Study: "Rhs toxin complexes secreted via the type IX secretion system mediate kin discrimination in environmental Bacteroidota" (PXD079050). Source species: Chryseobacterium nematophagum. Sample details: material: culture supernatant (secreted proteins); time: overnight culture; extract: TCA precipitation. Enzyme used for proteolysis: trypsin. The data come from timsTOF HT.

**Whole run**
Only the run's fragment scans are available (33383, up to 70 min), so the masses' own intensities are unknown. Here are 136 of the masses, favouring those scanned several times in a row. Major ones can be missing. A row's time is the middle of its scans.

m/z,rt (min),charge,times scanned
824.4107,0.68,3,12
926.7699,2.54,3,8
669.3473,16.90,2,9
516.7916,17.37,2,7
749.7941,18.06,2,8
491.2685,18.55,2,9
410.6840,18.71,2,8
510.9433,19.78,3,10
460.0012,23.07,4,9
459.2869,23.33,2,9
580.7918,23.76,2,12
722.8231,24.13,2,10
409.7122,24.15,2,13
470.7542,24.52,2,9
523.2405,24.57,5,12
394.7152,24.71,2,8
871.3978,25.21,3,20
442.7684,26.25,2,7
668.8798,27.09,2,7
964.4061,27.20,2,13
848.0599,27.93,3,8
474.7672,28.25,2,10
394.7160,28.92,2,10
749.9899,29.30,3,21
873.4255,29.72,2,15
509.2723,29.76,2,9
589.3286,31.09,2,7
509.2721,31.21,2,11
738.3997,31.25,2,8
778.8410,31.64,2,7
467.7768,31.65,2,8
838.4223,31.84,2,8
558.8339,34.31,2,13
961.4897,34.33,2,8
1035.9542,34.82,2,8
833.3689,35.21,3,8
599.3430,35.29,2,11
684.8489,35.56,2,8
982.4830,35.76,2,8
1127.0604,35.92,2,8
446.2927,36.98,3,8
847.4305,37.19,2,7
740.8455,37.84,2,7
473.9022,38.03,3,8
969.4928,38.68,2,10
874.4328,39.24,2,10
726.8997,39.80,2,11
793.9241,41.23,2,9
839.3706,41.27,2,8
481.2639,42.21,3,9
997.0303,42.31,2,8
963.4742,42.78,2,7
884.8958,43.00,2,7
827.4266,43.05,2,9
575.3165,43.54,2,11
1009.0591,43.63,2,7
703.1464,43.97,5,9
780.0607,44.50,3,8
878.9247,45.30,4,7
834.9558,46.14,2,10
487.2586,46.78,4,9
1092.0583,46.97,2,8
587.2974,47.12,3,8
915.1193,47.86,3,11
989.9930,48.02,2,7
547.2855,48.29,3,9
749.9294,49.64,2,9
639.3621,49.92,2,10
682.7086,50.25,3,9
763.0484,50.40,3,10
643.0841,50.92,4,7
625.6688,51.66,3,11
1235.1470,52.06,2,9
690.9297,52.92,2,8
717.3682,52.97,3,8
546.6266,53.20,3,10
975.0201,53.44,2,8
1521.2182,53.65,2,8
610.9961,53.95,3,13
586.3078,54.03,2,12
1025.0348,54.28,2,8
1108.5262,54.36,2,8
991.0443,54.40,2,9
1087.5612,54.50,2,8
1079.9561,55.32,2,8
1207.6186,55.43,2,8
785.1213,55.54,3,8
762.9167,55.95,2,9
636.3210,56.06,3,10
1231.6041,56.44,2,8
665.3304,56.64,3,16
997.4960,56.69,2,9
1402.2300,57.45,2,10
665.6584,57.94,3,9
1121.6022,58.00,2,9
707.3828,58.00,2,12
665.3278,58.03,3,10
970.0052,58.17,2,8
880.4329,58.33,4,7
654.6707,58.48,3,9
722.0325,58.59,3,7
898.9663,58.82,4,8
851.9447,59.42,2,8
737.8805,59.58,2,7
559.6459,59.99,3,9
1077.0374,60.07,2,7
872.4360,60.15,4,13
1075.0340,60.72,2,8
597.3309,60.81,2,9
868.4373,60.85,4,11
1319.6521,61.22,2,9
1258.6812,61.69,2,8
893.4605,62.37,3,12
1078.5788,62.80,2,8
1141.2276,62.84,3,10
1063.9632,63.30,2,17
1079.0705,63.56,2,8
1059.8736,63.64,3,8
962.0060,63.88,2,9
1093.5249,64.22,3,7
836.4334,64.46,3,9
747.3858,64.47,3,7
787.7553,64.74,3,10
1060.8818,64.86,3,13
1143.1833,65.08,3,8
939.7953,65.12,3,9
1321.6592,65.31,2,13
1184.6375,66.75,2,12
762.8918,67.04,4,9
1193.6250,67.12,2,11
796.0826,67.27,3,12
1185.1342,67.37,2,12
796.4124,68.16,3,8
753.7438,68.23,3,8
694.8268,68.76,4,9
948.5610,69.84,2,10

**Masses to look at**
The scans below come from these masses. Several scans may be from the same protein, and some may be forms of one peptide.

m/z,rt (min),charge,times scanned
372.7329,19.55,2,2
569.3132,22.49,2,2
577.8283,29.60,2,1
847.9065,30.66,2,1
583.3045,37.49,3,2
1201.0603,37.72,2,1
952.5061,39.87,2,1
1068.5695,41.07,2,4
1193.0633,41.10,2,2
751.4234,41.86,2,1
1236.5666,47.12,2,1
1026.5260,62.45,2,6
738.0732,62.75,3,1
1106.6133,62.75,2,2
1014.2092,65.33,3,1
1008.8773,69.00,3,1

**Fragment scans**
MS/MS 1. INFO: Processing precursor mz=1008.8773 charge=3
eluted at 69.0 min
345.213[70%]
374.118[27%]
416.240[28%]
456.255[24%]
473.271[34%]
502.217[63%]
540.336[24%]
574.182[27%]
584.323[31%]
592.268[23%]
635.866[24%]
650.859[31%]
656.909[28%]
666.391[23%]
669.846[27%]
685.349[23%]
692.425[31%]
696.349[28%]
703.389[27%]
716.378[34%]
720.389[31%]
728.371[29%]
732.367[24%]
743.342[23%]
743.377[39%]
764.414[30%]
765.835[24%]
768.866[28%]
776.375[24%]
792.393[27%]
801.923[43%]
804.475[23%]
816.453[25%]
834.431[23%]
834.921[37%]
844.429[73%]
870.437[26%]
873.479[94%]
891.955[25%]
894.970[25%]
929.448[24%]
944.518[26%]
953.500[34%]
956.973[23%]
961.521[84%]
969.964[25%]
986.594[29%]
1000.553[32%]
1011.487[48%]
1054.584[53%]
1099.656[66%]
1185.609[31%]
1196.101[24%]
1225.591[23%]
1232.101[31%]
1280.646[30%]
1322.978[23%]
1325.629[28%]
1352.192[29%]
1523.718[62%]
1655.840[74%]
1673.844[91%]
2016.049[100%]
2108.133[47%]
ID: LAGGGNFVQPLMADNNGGLVLLGMVIQPTK
Est. probability: 0.90
Competing matches: none
From: G-D-S-L family lipolytic protein (D1632_02815, A0A3M7LH98)
What each peak is: 345.213 is y3, 473.271 is y4, 716.378 is b8, 816.453 is y7, 844.429 is b9, 873.479 is y8, 1054.584 is b11, 1099.656 is y10, 1185.609 is b12

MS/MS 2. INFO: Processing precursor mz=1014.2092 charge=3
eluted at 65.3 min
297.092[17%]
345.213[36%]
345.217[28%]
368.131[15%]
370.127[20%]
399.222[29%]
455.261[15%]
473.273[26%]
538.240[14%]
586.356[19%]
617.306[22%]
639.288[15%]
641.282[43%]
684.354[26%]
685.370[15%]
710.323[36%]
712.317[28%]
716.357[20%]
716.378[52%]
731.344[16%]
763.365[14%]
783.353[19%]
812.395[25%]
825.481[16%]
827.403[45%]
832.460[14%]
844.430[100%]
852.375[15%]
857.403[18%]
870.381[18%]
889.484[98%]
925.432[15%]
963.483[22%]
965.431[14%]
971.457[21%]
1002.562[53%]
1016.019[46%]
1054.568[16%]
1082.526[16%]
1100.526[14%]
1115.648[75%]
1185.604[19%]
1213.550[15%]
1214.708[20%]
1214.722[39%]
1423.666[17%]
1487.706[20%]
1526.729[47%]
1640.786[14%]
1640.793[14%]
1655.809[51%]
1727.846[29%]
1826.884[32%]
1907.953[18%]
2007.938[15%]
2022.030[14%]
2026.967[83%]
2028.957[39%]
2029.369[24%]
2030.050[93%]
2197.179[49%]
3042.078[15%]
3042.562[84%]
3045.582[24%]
Against scan 1, this peptide measures about 16.00 Da heavier. The peaks in common include that scan's b8, b9, b11, b12, y3 and y4. Shifted by that mass: scan 1's y7 to 832.460, y8 to 889.484, y10 to 1115.648.
ID: LAGGGNFVQPLMADNNGGLVLLGM[Oxidation]VIQPTK
Est. probability: 0.90
Competing matches: none
From: G-D-S-L family lipolytic protein (D1632_02815, A0A3M7LH98)
What each peak is: 345.213 is y3, 455.261 is y4-H2O, 473.273 is y4, 586.356 is y5, 617.306 is b7, 716.378 is b8, 825.481 is y8-CH4SO, 827.403 is b9-NH3, 832.460 is y7, 844.430 is b9, 889.484 is y8, 1002.562 is y9, 1054.568 is b11, 1115.648 is y10, 1185.604 is b12, 1214.722 is y11, 1826.884 is b19, 1907.953 is b20-H2O, 2022.030 is b21-NH3, 2197.179 is y21

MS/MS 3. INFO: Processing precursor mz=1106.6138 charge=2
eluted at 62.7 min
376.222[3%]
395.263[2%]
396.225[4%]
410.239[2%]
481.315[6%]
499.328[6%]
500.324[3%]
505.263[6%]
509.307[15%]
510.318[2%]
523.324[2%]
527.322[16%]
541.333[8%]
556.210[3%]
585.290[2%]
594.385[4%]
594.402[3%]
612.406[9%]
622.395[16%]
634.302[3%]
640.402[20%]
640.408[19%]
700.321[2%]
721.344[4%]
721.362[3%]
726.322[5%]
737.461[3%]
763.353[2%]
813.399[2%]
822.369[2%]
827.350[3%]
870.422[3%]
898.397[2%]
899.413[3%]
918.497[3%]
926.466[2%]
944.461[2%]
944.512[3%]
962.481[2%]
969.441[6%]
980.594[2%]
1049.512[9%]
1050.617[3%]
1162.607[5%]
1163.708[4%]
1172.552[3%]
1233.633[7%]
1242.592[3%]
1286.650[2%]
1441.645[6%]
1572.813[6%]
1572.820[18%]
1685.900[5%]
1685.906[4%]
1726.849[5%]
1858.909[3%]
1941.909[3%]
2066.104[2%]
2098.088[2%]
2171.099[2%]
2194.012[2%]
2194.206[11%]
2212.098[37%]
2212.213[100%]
ID: VGGISILPELALSQLSEEQTK
Est. probability: 0.99
Competing matches: none
From: LysR family transcriptional regulator (D1631_04525, A0A3M7TE36)
What each peak is: 376.222 is y3, 396.225 is b5-H2O, 499.328 is a6, 505.263 is y4, 509.307 is b6-H2O, 527.322 is b6, 612.406 is a7, 622.395 is b7-H2O, 634.302 is y5, 640.402 is b7, 721.344 is y6, 737.461 is b8, 944.461 is y8-H2O, 962.481 is y8, 1049.512 is y9, 1050.617 is b11, 1162.607 is y10, 1163.708 is b12, 1233.633 is y11, 1572.813 is y14, 1685.900 is y15, 2066.104 is b20, 2212.213 is precursor

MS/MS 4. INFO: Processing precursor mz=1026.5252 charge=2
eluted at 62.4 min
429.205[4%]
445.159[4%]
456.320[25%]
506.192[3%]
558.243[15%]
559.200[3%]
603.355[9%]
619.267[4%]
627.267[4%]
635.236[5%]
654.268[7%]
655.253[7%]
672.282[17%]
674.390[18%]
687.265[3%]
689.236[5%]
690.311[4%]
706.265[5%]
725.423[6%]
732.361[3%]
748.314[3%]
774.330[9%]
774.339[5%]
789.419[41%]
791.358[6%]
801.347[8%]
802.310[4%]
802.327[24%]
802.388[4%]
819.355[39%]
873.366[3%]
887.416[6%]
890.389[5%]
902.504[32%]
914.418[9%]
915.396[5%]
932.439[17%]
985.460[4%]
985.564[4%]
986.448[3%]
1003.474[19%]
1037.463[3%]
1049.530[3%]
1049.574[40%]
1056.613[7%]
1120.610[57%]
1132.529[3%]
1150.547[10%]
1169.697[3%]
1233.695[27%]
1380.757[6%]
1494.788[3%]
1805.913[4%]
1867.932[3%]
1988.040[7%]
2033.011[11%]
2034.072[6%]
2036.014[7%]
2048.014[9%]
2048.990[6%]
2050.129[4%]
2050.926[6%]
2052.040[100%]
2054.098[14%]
ID: IAEDENFIAFLDAM[Oxidation]PLVK
Est. probability: 0.99
Competing matches: none
From: HIT family protein (D1632_04690, A0A3M7LCQ4)
What each peak is: 445.159 is AEDE internal, 456.320 is y4, 506.192 is DENF internal, 558.243 is b5, 603.355 is y5, 654.268 is b6-H2O, 655.253 is b6-NH3, 672.282 is b6, 674.390 is y6, 725.423 is y7-CH4SO, 789.419 is y7, 791.358 is a7, 801.347 is b7-H2O, 802.327 is b7-NH3, 819.355 is b7, 902.504 is y8, 932.439 is b8, 985.460 is b9-H2O, 986.448 is b9-NH3, 1003.474 is b9, 1049.574 is y9, 1056.613 is y10-CH4SO, 1120.610 is y10, 1132.529 is b10-H2O, 1150.547 is b10, 1169.697 is y11-CH4SO, 1233.695 is y11, 1380.757 is y12, 1867.932 is y16, 2052.040 is precursor

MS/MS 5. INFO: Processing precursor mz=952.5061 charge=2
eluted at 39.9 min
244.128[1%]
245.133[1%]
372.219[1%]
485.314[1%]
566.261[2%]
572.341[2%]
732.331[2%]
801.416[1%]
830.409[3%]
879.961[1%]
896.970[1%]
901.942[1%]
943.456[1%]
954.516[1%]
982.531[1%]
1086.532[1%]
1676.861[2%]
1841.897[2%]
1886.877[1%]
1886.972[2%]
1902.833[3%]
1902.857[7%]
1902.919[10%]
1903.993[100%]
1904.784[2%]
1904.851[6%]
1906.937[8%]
ID: LNFNENPKEFVSIKPQ
Est. probability: 0.90
Competing matches: none
From: LysR family transcriptional regulator (D1631_04525, A0A3M7TE36)
What each peak is: 244.128 is y2, 372.219 is y3, 485.314 is y4, 572.341 is y5, 732.331 is b6, 830.409 is y14-NH3²⁺, 1086.532 is b9, 1676.861 is y14, 1903.993 is precursor

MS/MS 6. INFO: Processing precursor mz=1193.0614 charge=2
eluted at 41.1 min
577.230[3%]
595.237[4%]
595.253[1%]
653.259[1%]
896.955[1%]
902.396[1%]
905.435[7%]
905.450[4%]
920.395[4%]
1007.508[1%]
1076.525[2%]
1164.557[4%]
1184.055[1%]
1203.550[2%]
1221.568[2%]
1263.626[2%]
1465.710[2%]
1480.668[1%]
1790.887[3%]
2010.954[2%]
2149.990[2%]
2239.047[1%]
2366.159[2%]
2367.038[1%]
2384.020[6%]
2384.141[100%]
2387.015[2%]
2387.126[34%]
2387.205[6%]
ID: SFTDGSPDITTVSATPTTDVMNK
Est. probability: 0.90
Competing matches: none
From: G-D-S-L family lipolytic protein (D1632_02815, A0A3M7LH98)
What each peak is: 577.230 is b6-H2O, 595.237 is b6, 902.396 is b9-H2O, 905.435 is y8, 920.395 is b9, 1164.557 is y11, 1184.055 is precursor-H2O²⁺, 1203.550 is b12-H2O, 1221.568 is b12, 1263.626 is y12, 1465.710 is y14, 1480.668 is b15, 1790.887 is y17, 2239.047 is b22

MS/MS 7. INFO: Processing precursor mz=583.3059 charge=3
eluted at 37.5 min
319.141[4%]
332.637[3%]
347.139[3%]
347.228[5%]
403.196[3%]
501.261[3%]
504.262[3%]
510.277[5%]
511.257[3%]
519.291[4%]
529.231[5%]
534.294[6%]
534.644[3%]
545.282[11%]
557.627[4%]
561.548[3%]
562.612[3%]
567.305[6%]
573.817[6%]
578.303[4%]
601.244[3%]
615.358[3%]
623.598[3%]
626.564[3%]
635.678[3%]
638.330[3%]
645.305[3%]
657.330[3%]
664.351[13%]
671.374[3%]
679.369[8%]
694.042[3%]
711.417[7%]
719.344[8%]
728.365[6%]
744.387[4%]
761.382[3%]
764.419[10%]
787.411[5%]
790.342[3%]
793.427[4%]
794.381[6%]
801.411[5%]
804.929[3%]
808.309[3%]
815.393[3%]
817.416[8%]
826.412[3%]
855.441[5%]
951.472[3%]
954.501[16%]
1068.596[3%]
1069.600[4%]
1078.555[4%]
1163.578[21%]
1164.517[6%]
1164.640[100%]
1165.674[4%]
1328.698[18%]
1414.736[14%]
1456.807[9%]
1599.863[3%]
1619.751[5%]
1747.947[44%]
ID: YGISYPLENQHVLSK
Est. probability: 0.99
Competing matches: none
From: G-D-S-L family lipolytic protein (D1632_02815, A0A3M7LH98)
What each peak is: 347.228 is y3, 403.196 is b4-H2O, 534.294 is y9²⁺, 573.817 is y10-H2O²⁺, 664.351 is y11²⁺, 711.417 is y6, 719.344 is PLENQH internal, 764.419 is y13²⁺, 801.411 is b14²⁺, 954.501 is y8, 1164.640 is y10, 1414.736 is y12

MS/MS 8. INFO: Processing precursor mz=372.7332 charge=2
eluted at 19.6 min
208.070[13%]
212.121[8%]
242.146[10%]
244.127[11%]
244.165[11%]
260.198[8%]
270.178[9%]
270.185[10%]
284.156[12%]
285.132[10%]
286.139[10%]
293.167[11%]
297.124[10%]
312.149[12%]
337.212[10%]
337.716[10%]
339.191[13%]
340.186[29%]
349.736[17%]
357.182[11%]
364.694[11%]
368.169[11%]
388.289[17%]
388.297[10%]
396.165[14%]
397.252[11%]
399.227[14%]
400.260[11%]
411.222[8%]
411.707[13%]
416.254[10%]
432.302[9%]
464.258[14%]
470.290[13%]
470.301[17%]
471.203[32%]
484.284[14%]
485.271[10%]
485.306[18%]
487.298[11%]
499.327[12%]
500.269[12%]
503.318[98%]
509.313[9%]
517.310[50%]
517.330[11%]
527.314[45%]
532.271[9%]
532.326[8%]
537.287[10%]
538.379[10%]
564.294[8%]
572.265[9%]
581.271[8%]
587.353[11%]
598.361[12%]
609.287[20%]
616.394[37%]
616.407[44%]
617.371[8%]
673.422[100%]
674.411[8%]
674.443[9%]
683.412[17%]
ID: AGLDKLK
Est. probability: 0.80
Competing matches: AGIDKLK (prob. 0.15)
These differ only by I and L, which have the same mass.
From: G-D-S-L family lipolytic protein (D1632_02815, A0A3M7LH98)
What each peak is under the best match: 242.146 is b3, 260.198 is y2, 286.139 is GLD internal, 337.212 is y6²⁺, 357.182 is b4, 388.289 is y3, 485.271 is b5, 485.306 is y4-H2O, 503.318 is y4, 598.361 is b6, 616.407 is y5, 673.422 is y6

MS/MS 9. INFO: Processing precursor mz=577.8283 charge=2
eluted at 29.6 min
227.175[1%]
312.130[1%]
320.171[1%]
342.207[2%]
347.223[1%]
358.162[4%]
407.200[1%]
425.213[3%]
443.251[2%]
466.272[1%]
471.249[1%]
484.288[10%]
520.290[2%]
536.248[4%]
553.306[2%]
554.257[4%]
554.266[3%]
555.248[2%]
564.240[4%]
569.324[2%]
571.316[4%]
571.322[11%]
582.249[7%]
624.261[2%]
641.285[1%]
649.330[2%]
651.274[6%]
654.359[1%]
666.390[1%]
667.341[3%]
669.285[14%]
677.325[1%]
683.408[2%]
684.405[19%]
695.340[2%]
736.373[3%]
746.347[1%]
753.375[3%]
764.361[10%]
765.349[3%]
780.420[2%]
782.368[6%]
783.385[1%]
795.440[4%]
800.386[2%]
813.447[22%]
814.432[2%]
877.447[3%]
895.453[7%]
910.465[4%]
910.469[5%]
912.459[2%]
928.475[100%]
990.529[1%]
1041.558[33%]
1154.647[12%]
ID: IIDELSHSIK
Est. probability: 0.99
Competing matches: none
From: LysR family transcriptional regulator (D1631_04525, A0A3M7TE36)
What each peak is: 227.175 is b2, 312.130 is SHS internal, 342.207 is b3, 358.162 is IDE internal, 425.213 is LSHS internal, 443.251 is a4, 471.249 is b4, 484.288 is y4, 553.306 is y5-H2O, 571.322 is y5, 666.390 is y6-H2O, 684.405 is y6, 795.440 is y7-H2O, 813.447 is y7, 877.447 is b8-H2O, 895.453 is b8, 910.465 is y8-H2O, 928.475 is y8, 990.529 is b9-H2O, 1041.558 is y9, 1154.647 is precursor

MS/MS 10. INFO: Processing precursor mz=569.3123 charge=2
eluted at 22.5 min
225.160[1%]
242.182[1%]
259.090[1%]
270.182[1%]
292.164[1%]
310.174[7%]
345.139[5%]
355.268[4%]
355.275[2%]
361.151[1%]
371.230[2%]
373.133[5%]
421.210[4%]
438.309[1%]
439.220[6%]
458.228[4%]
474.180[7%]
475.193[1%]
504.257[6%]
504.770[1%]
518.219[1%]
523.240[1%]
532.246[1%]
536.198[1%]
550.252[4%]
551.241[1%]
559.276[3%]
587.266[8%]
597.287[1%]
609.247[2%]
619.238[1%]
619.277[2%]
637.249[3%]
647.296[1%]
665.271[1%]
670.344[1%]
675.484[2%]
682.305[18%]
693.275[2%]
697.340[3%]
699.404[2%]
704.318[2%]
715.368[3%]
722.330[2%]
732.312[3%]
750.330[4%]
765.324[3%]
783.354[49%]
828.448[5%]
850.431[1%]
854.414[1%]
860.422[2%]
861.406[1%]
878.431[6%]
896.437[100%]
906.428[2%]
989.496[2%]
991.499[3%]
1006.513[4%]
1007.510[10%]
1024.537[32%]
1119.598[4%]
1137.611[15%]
ID: LKLTNEEYK
Est. probability: 0.99
Competing matches: none
From: HIT family protein (D1632_04690, A0A3M7LCQ4)
What each peak is: 225.160 is b2-NH3, 242.182 is b2, 259.090 is EE internal, 292.164 is y2-H2O, 310.174 is y2, 345.139 is TNE internal, 355.268 is b3, 373.133 is NEE internal, 421.210 is y3-H2O, 438.309 is b4-H2O, 439.220 is y3, 458.228 is LTNE internal, 474.180 is TNEE internal, 504.257 is y8-NH3²⁺, 536.198 is NEEY internal, 550.252 is y4-H2O, 551.241 is y4-NH3, 665.271 is y5-NH3, 682.305 is y5, 699.404 is b6, 783.354 is y6, 828.448 is b7, 878.431 is y7-H2O, 896.437 is y7, 991.499 is b8, 1006.513 is y8-H2O, 1007.510 is y8-NH3, 1024.537 is y8, 1137.611 is precursor

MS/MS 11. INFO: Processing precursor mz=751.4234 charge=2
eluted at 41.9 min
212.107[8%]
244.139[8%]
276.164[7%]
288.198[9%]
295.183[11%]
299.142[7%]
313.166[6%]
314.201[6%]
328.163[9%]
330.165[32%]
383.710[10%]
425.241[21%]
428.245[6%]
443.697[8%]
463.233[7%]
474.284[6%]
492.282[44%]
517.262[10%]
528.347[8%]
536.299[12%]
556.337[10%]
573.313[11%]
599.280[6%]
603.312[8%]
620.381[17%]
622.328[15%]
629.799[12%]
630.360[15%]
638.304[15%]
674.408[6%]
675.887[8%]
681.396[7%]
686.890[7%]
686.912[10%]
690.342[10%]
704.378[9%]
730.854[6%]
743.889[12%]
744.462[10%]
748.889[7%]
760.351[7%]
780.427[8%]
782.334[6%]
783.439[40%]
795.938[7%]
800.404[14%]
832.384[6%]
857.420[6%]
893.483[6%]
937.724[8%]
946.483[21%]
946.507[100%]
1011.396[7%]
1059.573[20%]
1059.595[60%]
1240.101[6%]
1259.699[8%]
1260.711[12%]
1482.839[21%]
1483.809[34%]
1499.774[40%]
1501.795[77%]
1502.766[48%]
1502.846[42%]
ID: EISIIYYKPTFK
Est. probability: 0.99
Competing matches: none
From: LysR family transcriptional regulator (D1631_04525, A0A3M7TE36)
What each peak is: 330.165 is b3, 383.710 is y6-NH3²⁺, 425.241 is b4-H2O, 492.282 is y4, 556.337 is b5, 620.381 is y5, 630.360 is y10²⁺, 686.890 is y11²⁺, 783.439 is y6, 946.507 is y7, 1059.595 is y8, 1259.699 is y10

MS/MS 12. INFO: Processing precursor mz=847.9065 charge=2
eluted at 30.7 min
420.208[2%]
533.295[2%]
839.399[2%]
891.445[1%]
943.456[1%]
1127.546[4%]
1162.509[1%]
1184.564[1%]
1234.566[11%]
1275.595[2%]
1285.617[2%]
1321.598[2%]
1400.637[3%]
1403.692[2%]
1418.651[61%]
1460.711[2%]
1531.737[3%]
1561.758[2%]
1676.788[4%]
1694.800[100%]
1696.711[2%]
ID: no peptide assigned

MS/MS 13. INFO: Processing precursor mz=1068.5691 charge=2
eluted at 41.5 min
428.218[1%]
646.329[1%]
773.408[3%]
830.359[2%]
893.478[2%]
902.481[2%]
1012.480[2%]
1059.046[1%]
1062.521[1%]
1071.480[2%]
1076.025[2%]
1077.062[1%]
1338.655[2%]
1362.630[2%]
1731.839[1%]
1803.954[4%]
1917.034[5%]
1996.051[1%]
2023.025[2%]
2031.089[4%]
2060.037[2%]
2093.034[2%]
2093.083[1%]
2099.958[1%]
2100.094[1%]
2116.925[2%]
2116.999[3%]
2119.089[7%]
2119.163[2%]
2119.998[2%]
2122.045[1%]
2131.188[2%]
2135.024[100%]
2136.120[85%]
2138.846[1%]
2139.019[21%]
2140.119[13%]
ID: LKLTNEEYKEIQNSIINS
Est. probability: 0.60
Competing matches: something unlisted (prob. 0.40)
From: HIT family protein (D1632_04690, A0A3M7LCQ4), if the peptide is right
What each peak is: 646.329 is y11-NH3²⁺, 893.478 is b15-H2O²⁺, 902.481 is b15²⁺, 1803.954 is b15, 1917.034 is b16, 2023.025 is y17, 2031.089 is b17, 2136.120 is precursor

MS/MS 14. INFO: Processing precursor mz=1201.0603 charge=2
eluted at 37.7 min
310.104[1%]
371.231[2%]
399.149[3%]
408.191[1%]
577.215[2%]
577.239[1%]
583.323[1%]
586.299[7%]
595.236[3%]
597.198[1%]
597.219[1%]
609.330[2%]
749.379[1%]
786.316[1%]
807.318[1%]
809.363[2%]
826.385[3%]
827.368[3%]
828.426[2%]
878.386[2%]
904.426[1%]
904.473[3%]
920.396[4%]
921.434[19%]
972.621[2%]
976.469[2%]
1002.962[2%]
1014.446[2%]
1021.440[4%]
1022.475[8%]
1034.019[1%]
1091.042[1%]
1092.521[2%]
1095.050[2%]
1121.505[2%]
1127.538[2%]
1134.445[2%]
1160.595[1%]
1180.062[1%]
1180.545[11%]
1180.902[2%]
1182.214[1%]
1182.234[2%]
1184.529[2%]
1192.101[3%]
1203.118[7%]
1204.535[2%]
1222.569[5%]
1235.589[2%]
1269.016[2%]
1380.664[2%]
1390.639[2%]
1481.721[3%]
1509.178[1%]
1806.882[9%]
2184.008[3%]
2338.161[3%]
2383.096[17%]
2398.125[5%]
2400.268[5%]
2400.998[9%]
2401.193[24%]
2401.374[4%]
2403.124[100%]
Relative to scan 6, this peptide measures about 16.00 Da heavier. Shared peaks include that scan's b6 and b9. Moved by the same mass: that scan's y8 to 921.434, y11 to 1180.545, y14 to 1481.721, y17 to 1806.882.
ID: SFTDGSPDITTVSATPTTDVM[Oxidation]NK
Est. probability: 0.90
Competing matches: none
From: G-D-S-L family lipolytic protein (D1632_02815, A0A3M7LH98)
What each peak is: 408.191 is y3, 577.215 is b6-H2O, 595.236 is b6, 807.318 is b8, 920.396 is b9, 921.434 is y8, 1021.440 is b10, 1022.475 is y9, 1180.545 is y11, 1380.664 is y13, 1481.721 is y14, 1806.882 is y17

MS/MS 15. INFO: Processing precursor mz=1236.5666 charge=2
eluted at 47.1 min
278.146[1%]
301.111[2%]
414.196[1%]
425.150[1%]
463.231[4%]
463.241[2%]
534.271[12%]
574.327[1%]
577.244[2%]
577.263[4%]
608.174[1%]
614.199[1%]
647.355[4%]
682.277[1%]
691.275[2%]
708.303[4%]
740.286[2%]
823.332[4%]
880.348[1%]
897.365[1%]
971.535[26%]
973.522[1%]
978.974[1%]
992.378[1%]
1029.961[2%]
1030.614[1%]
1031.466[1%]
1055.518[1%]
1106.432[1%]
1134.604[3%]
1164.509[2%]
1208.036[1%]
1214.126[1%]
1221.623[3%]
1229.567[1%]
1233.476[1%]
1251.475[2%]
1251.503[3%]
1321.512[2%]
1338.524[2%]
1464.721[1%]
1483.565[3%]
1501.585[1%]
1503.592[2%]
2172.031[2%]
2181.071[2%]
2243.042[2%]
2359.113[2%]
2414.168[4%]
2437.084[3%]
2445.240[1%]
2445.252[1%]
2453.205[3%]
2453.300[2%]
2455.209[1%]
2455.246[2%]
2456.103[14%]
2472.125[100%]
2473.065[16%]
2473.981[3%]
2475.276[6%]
ID: DNALYMDGQNESYPNIIAGQMK
Est. probability: 0.99
Competing matches: none
From: G-D-S-L family lipolytic protein (D1632_02815, A0A3M7LH98)
What each peak is: 301.111 is b3, 414.196 is b4, 463.231 is y4, 534.271 is y5, 577.263 is b5, 647.355 is y6, 691.275 is b6-NH3, 708.303 is b6, 823.332 is b7, 880.348 is b8, 971.535 is y9, 1029.961 is y18²⁺, 1134.604 is y10, 1221.623 is y11, 1233.476 is b11-H2O, 1251.503 is b11, 1321.512 is b12-NH3, 1338.524 is b12, 1464.721 is y13, 1483.565 is b13-H2O, 1501.585 is b13, 2172.031 is y19, 2243.042 is y20, 2472.125 is precursor

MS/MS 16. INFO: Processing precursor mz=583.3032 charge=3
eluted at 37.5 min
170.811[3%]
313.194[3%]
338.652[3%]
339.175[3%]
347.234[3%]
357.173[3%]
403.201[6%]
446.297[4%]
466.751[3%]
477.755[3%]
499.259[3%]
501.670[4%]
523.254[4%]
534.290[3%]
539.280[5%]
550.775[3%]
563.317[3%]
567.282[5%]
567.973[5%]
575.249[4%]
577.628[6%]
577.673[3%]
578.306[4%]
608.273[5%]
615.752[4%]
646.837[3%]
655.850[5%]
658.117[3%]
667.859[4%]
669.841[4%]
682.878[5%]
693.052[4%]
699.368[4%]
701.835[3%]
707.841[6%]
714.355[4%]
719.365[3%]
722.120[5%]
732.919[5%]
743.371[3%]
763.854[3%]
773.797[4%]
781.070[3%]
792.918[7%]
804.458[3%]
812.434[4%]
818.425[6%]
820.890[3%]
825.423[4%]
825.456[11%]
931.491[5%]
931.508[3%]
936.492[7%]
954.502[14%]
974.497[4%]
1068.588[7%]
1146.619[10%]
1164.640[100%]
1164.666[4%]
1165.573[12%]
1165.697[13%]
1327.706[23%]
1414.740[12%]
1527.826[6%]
The same precursor as scan 7 and at about the same time. Shared peaks include scan 7's y3, y8, y9²⁺, y10 and y12.
ID: YGISYPLENQHVLSK
Est. probability: 0.99
Competing matches: none
From: G-D-S-L family lipolytic protein (D1632_02815, A0A3M7LH98)
What each peak is: 347.234 is y3, 403.201 is b4-H2O, 446.297 is y4, 477.755 is y8²⁺, 534.290 is y9²⁺, 577.628 is precursor-NH3³⁺, 655.850 is y11-NH3²⁺, 699.368 is y12-NH3²⁺, 792.918 is y14²⁺, 825.456 is y7, 936.492 is y8-H2O, 954.502 is y8, 1146.619 is y10-H2O, 1164.640 is y10, 1165.573 is b10, 1327.706 is y11, 1414.740 is y12, 1527.826 is y13

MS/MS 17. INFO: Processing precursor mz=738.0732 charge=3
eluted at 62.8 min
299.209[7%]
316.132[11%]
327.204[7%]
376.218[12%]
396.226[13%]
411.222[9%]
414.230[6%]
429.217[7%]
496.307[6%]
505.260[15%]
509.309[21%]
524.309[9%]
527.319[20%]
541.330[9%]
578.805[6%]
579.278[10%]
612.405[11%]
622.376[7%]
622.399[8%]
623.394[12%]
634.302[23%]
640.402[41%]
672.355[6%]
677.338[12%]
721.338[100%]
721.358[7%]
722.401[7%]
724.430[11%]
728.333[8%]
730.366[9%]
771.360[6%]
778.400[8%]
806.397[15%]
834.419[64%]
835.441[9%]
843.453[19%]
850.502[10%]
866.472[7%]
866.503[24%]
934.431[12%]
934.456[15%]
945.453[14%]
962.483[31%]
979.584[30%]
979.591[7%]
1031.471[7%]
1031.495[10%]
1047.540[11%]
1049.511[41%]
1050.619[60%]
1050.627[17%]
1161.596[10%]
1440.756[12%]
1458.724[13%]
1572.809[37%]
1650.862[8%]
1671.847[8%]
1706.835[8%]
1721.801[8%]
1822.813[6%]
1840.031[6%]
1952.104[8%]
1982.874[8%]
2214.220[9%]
Same neutral mass as scan 3, in a different charge state and at about the same time. The peaks in common include that scan's b11, y3, y4, y5, y6, y8, y9 and y14.
ID: VGGISILPELALSQLSEEQTK
Est. probability: 0.99
Competing matches: none
From: LysR family transcriptional regulator (D1631_04525, A0A3M7TE36)
What each peak is: 299.209 is a4, 327.204 is b4, 376.218 is y3, 396.226 is b5-H2O, 411.222 is PELA internal, 414.230 is b5, 505.260 is y4, 509.309 is b6-H2O, 524.309 is PELAL internal, 527.319 is b6, 612.405 is a7, 622.399 is b7-H2O, 634.302 is y5, 640.402 is b7, 721.338 is y6, 778.400 is y14-NH3²⁺, 834.419 is y7, 843.453 is y15²⁺, 866.503 is b9, 945.453 is y8-NH3, 962.483 is y8, 979.584 is b10, 1031.495 is y9-H2O, 1049.511 is y9, 1050.619 is b11, 1458.724 is y13-NH3, 1572.809 is y14

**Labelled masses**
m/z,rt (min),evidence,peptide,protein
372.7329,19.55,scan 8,AGLDKLK (I or L uncertain),G-D-S-L family lipolytic protein (A0A3M7LH98)
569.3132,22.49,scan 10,LKLTNEEYK,HIT family protein (A0A3M7LCQ4)
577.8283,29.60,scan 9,IIDELSHSIK,LysR family transcriptional regulator (A0A3M7TE36)
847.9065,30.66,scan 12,no label,-
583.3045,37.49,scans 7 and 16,YGISYPLENQHVLSK,G-D-S-L family lipolytic protein (A0A3M7LH98)
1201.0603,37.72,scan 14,SFTDGSPDITTVSATPTTDVM[Oxidation]NK,G-D-S-L family lipolytic protein (A0A3M7LH98)
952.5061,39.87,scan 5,LNFNENPKEFVSIKPQ,LysR family transcriptional regulator (A0A3M7TE36)
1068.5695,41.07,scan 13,LKLTNEEYKEIQNSIINS (uncertain),"HIT family protein (A0A3M7LCQ4), if the peptide is right"
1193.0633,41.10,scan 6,SFTDGSPDITTVSATPTTDVMNK,G-D-S-L family lipolytic protein (A0A3M7LH98)
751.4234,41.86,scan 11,EISIIYYKPTFK,LysR family transcriptional regulator (A0A3M7TE36)
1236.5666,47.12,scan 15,DNALYMDGQNESYPNIIAGQMK,G-D-S-L family lipolytic protein (A0A3M7LH98)
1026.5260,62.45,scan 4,IAEDENFIAFLDAM[Oxidation]PLVK,HIT family protein (A0A3M7LCQ4)
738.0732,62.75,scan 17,VGGISILPELALSQLSEEQTK,LysR family transcriptional regulator (A0A3M7TE36)
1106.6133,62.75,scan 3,VGGISILPELALSQLSEEQTK,LysR family transcriptional regulator (A0A3M7TE36)
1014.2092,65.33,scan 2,LAGGGNFVQPLMADNNGGLVLLGM[Oxidation]VIQPTK,G-D-S-L family lipolytic protein (A0A3M7LH98)
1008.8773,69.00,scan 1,LAGGGNFVQPLMADNNGGLVLLGMVIQPTK,G-D-S-L family lipolytic protein (A0A3M7LH98)

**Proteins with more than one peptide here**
- Scans 1, 2, 6, 7, 8, 14, 15 and 16: 5 peptides of G-D-S-L family lipolytic protein (D1632_02815, A0A3M7LH98). These scans cover residues 56-107, 112-134, 243-249 and 390-404 of its 510 residues.
- Scans 3, 5, 9, 11 and 17: 4 peptides of LysR family transcriptional regulator (D1631_04525, A0A3M7TE36). These scans cover residues 238-258, 271-282, 285-294 and 301-316 of its 316 residues.
- Scans 4 and 10: 2 peptides of HIT family protein (D1632_04690, A0A3M7LCQ4). These scans cover residues 18-35 and 112-120 of its 129 residues. Scan 13 may belong here too.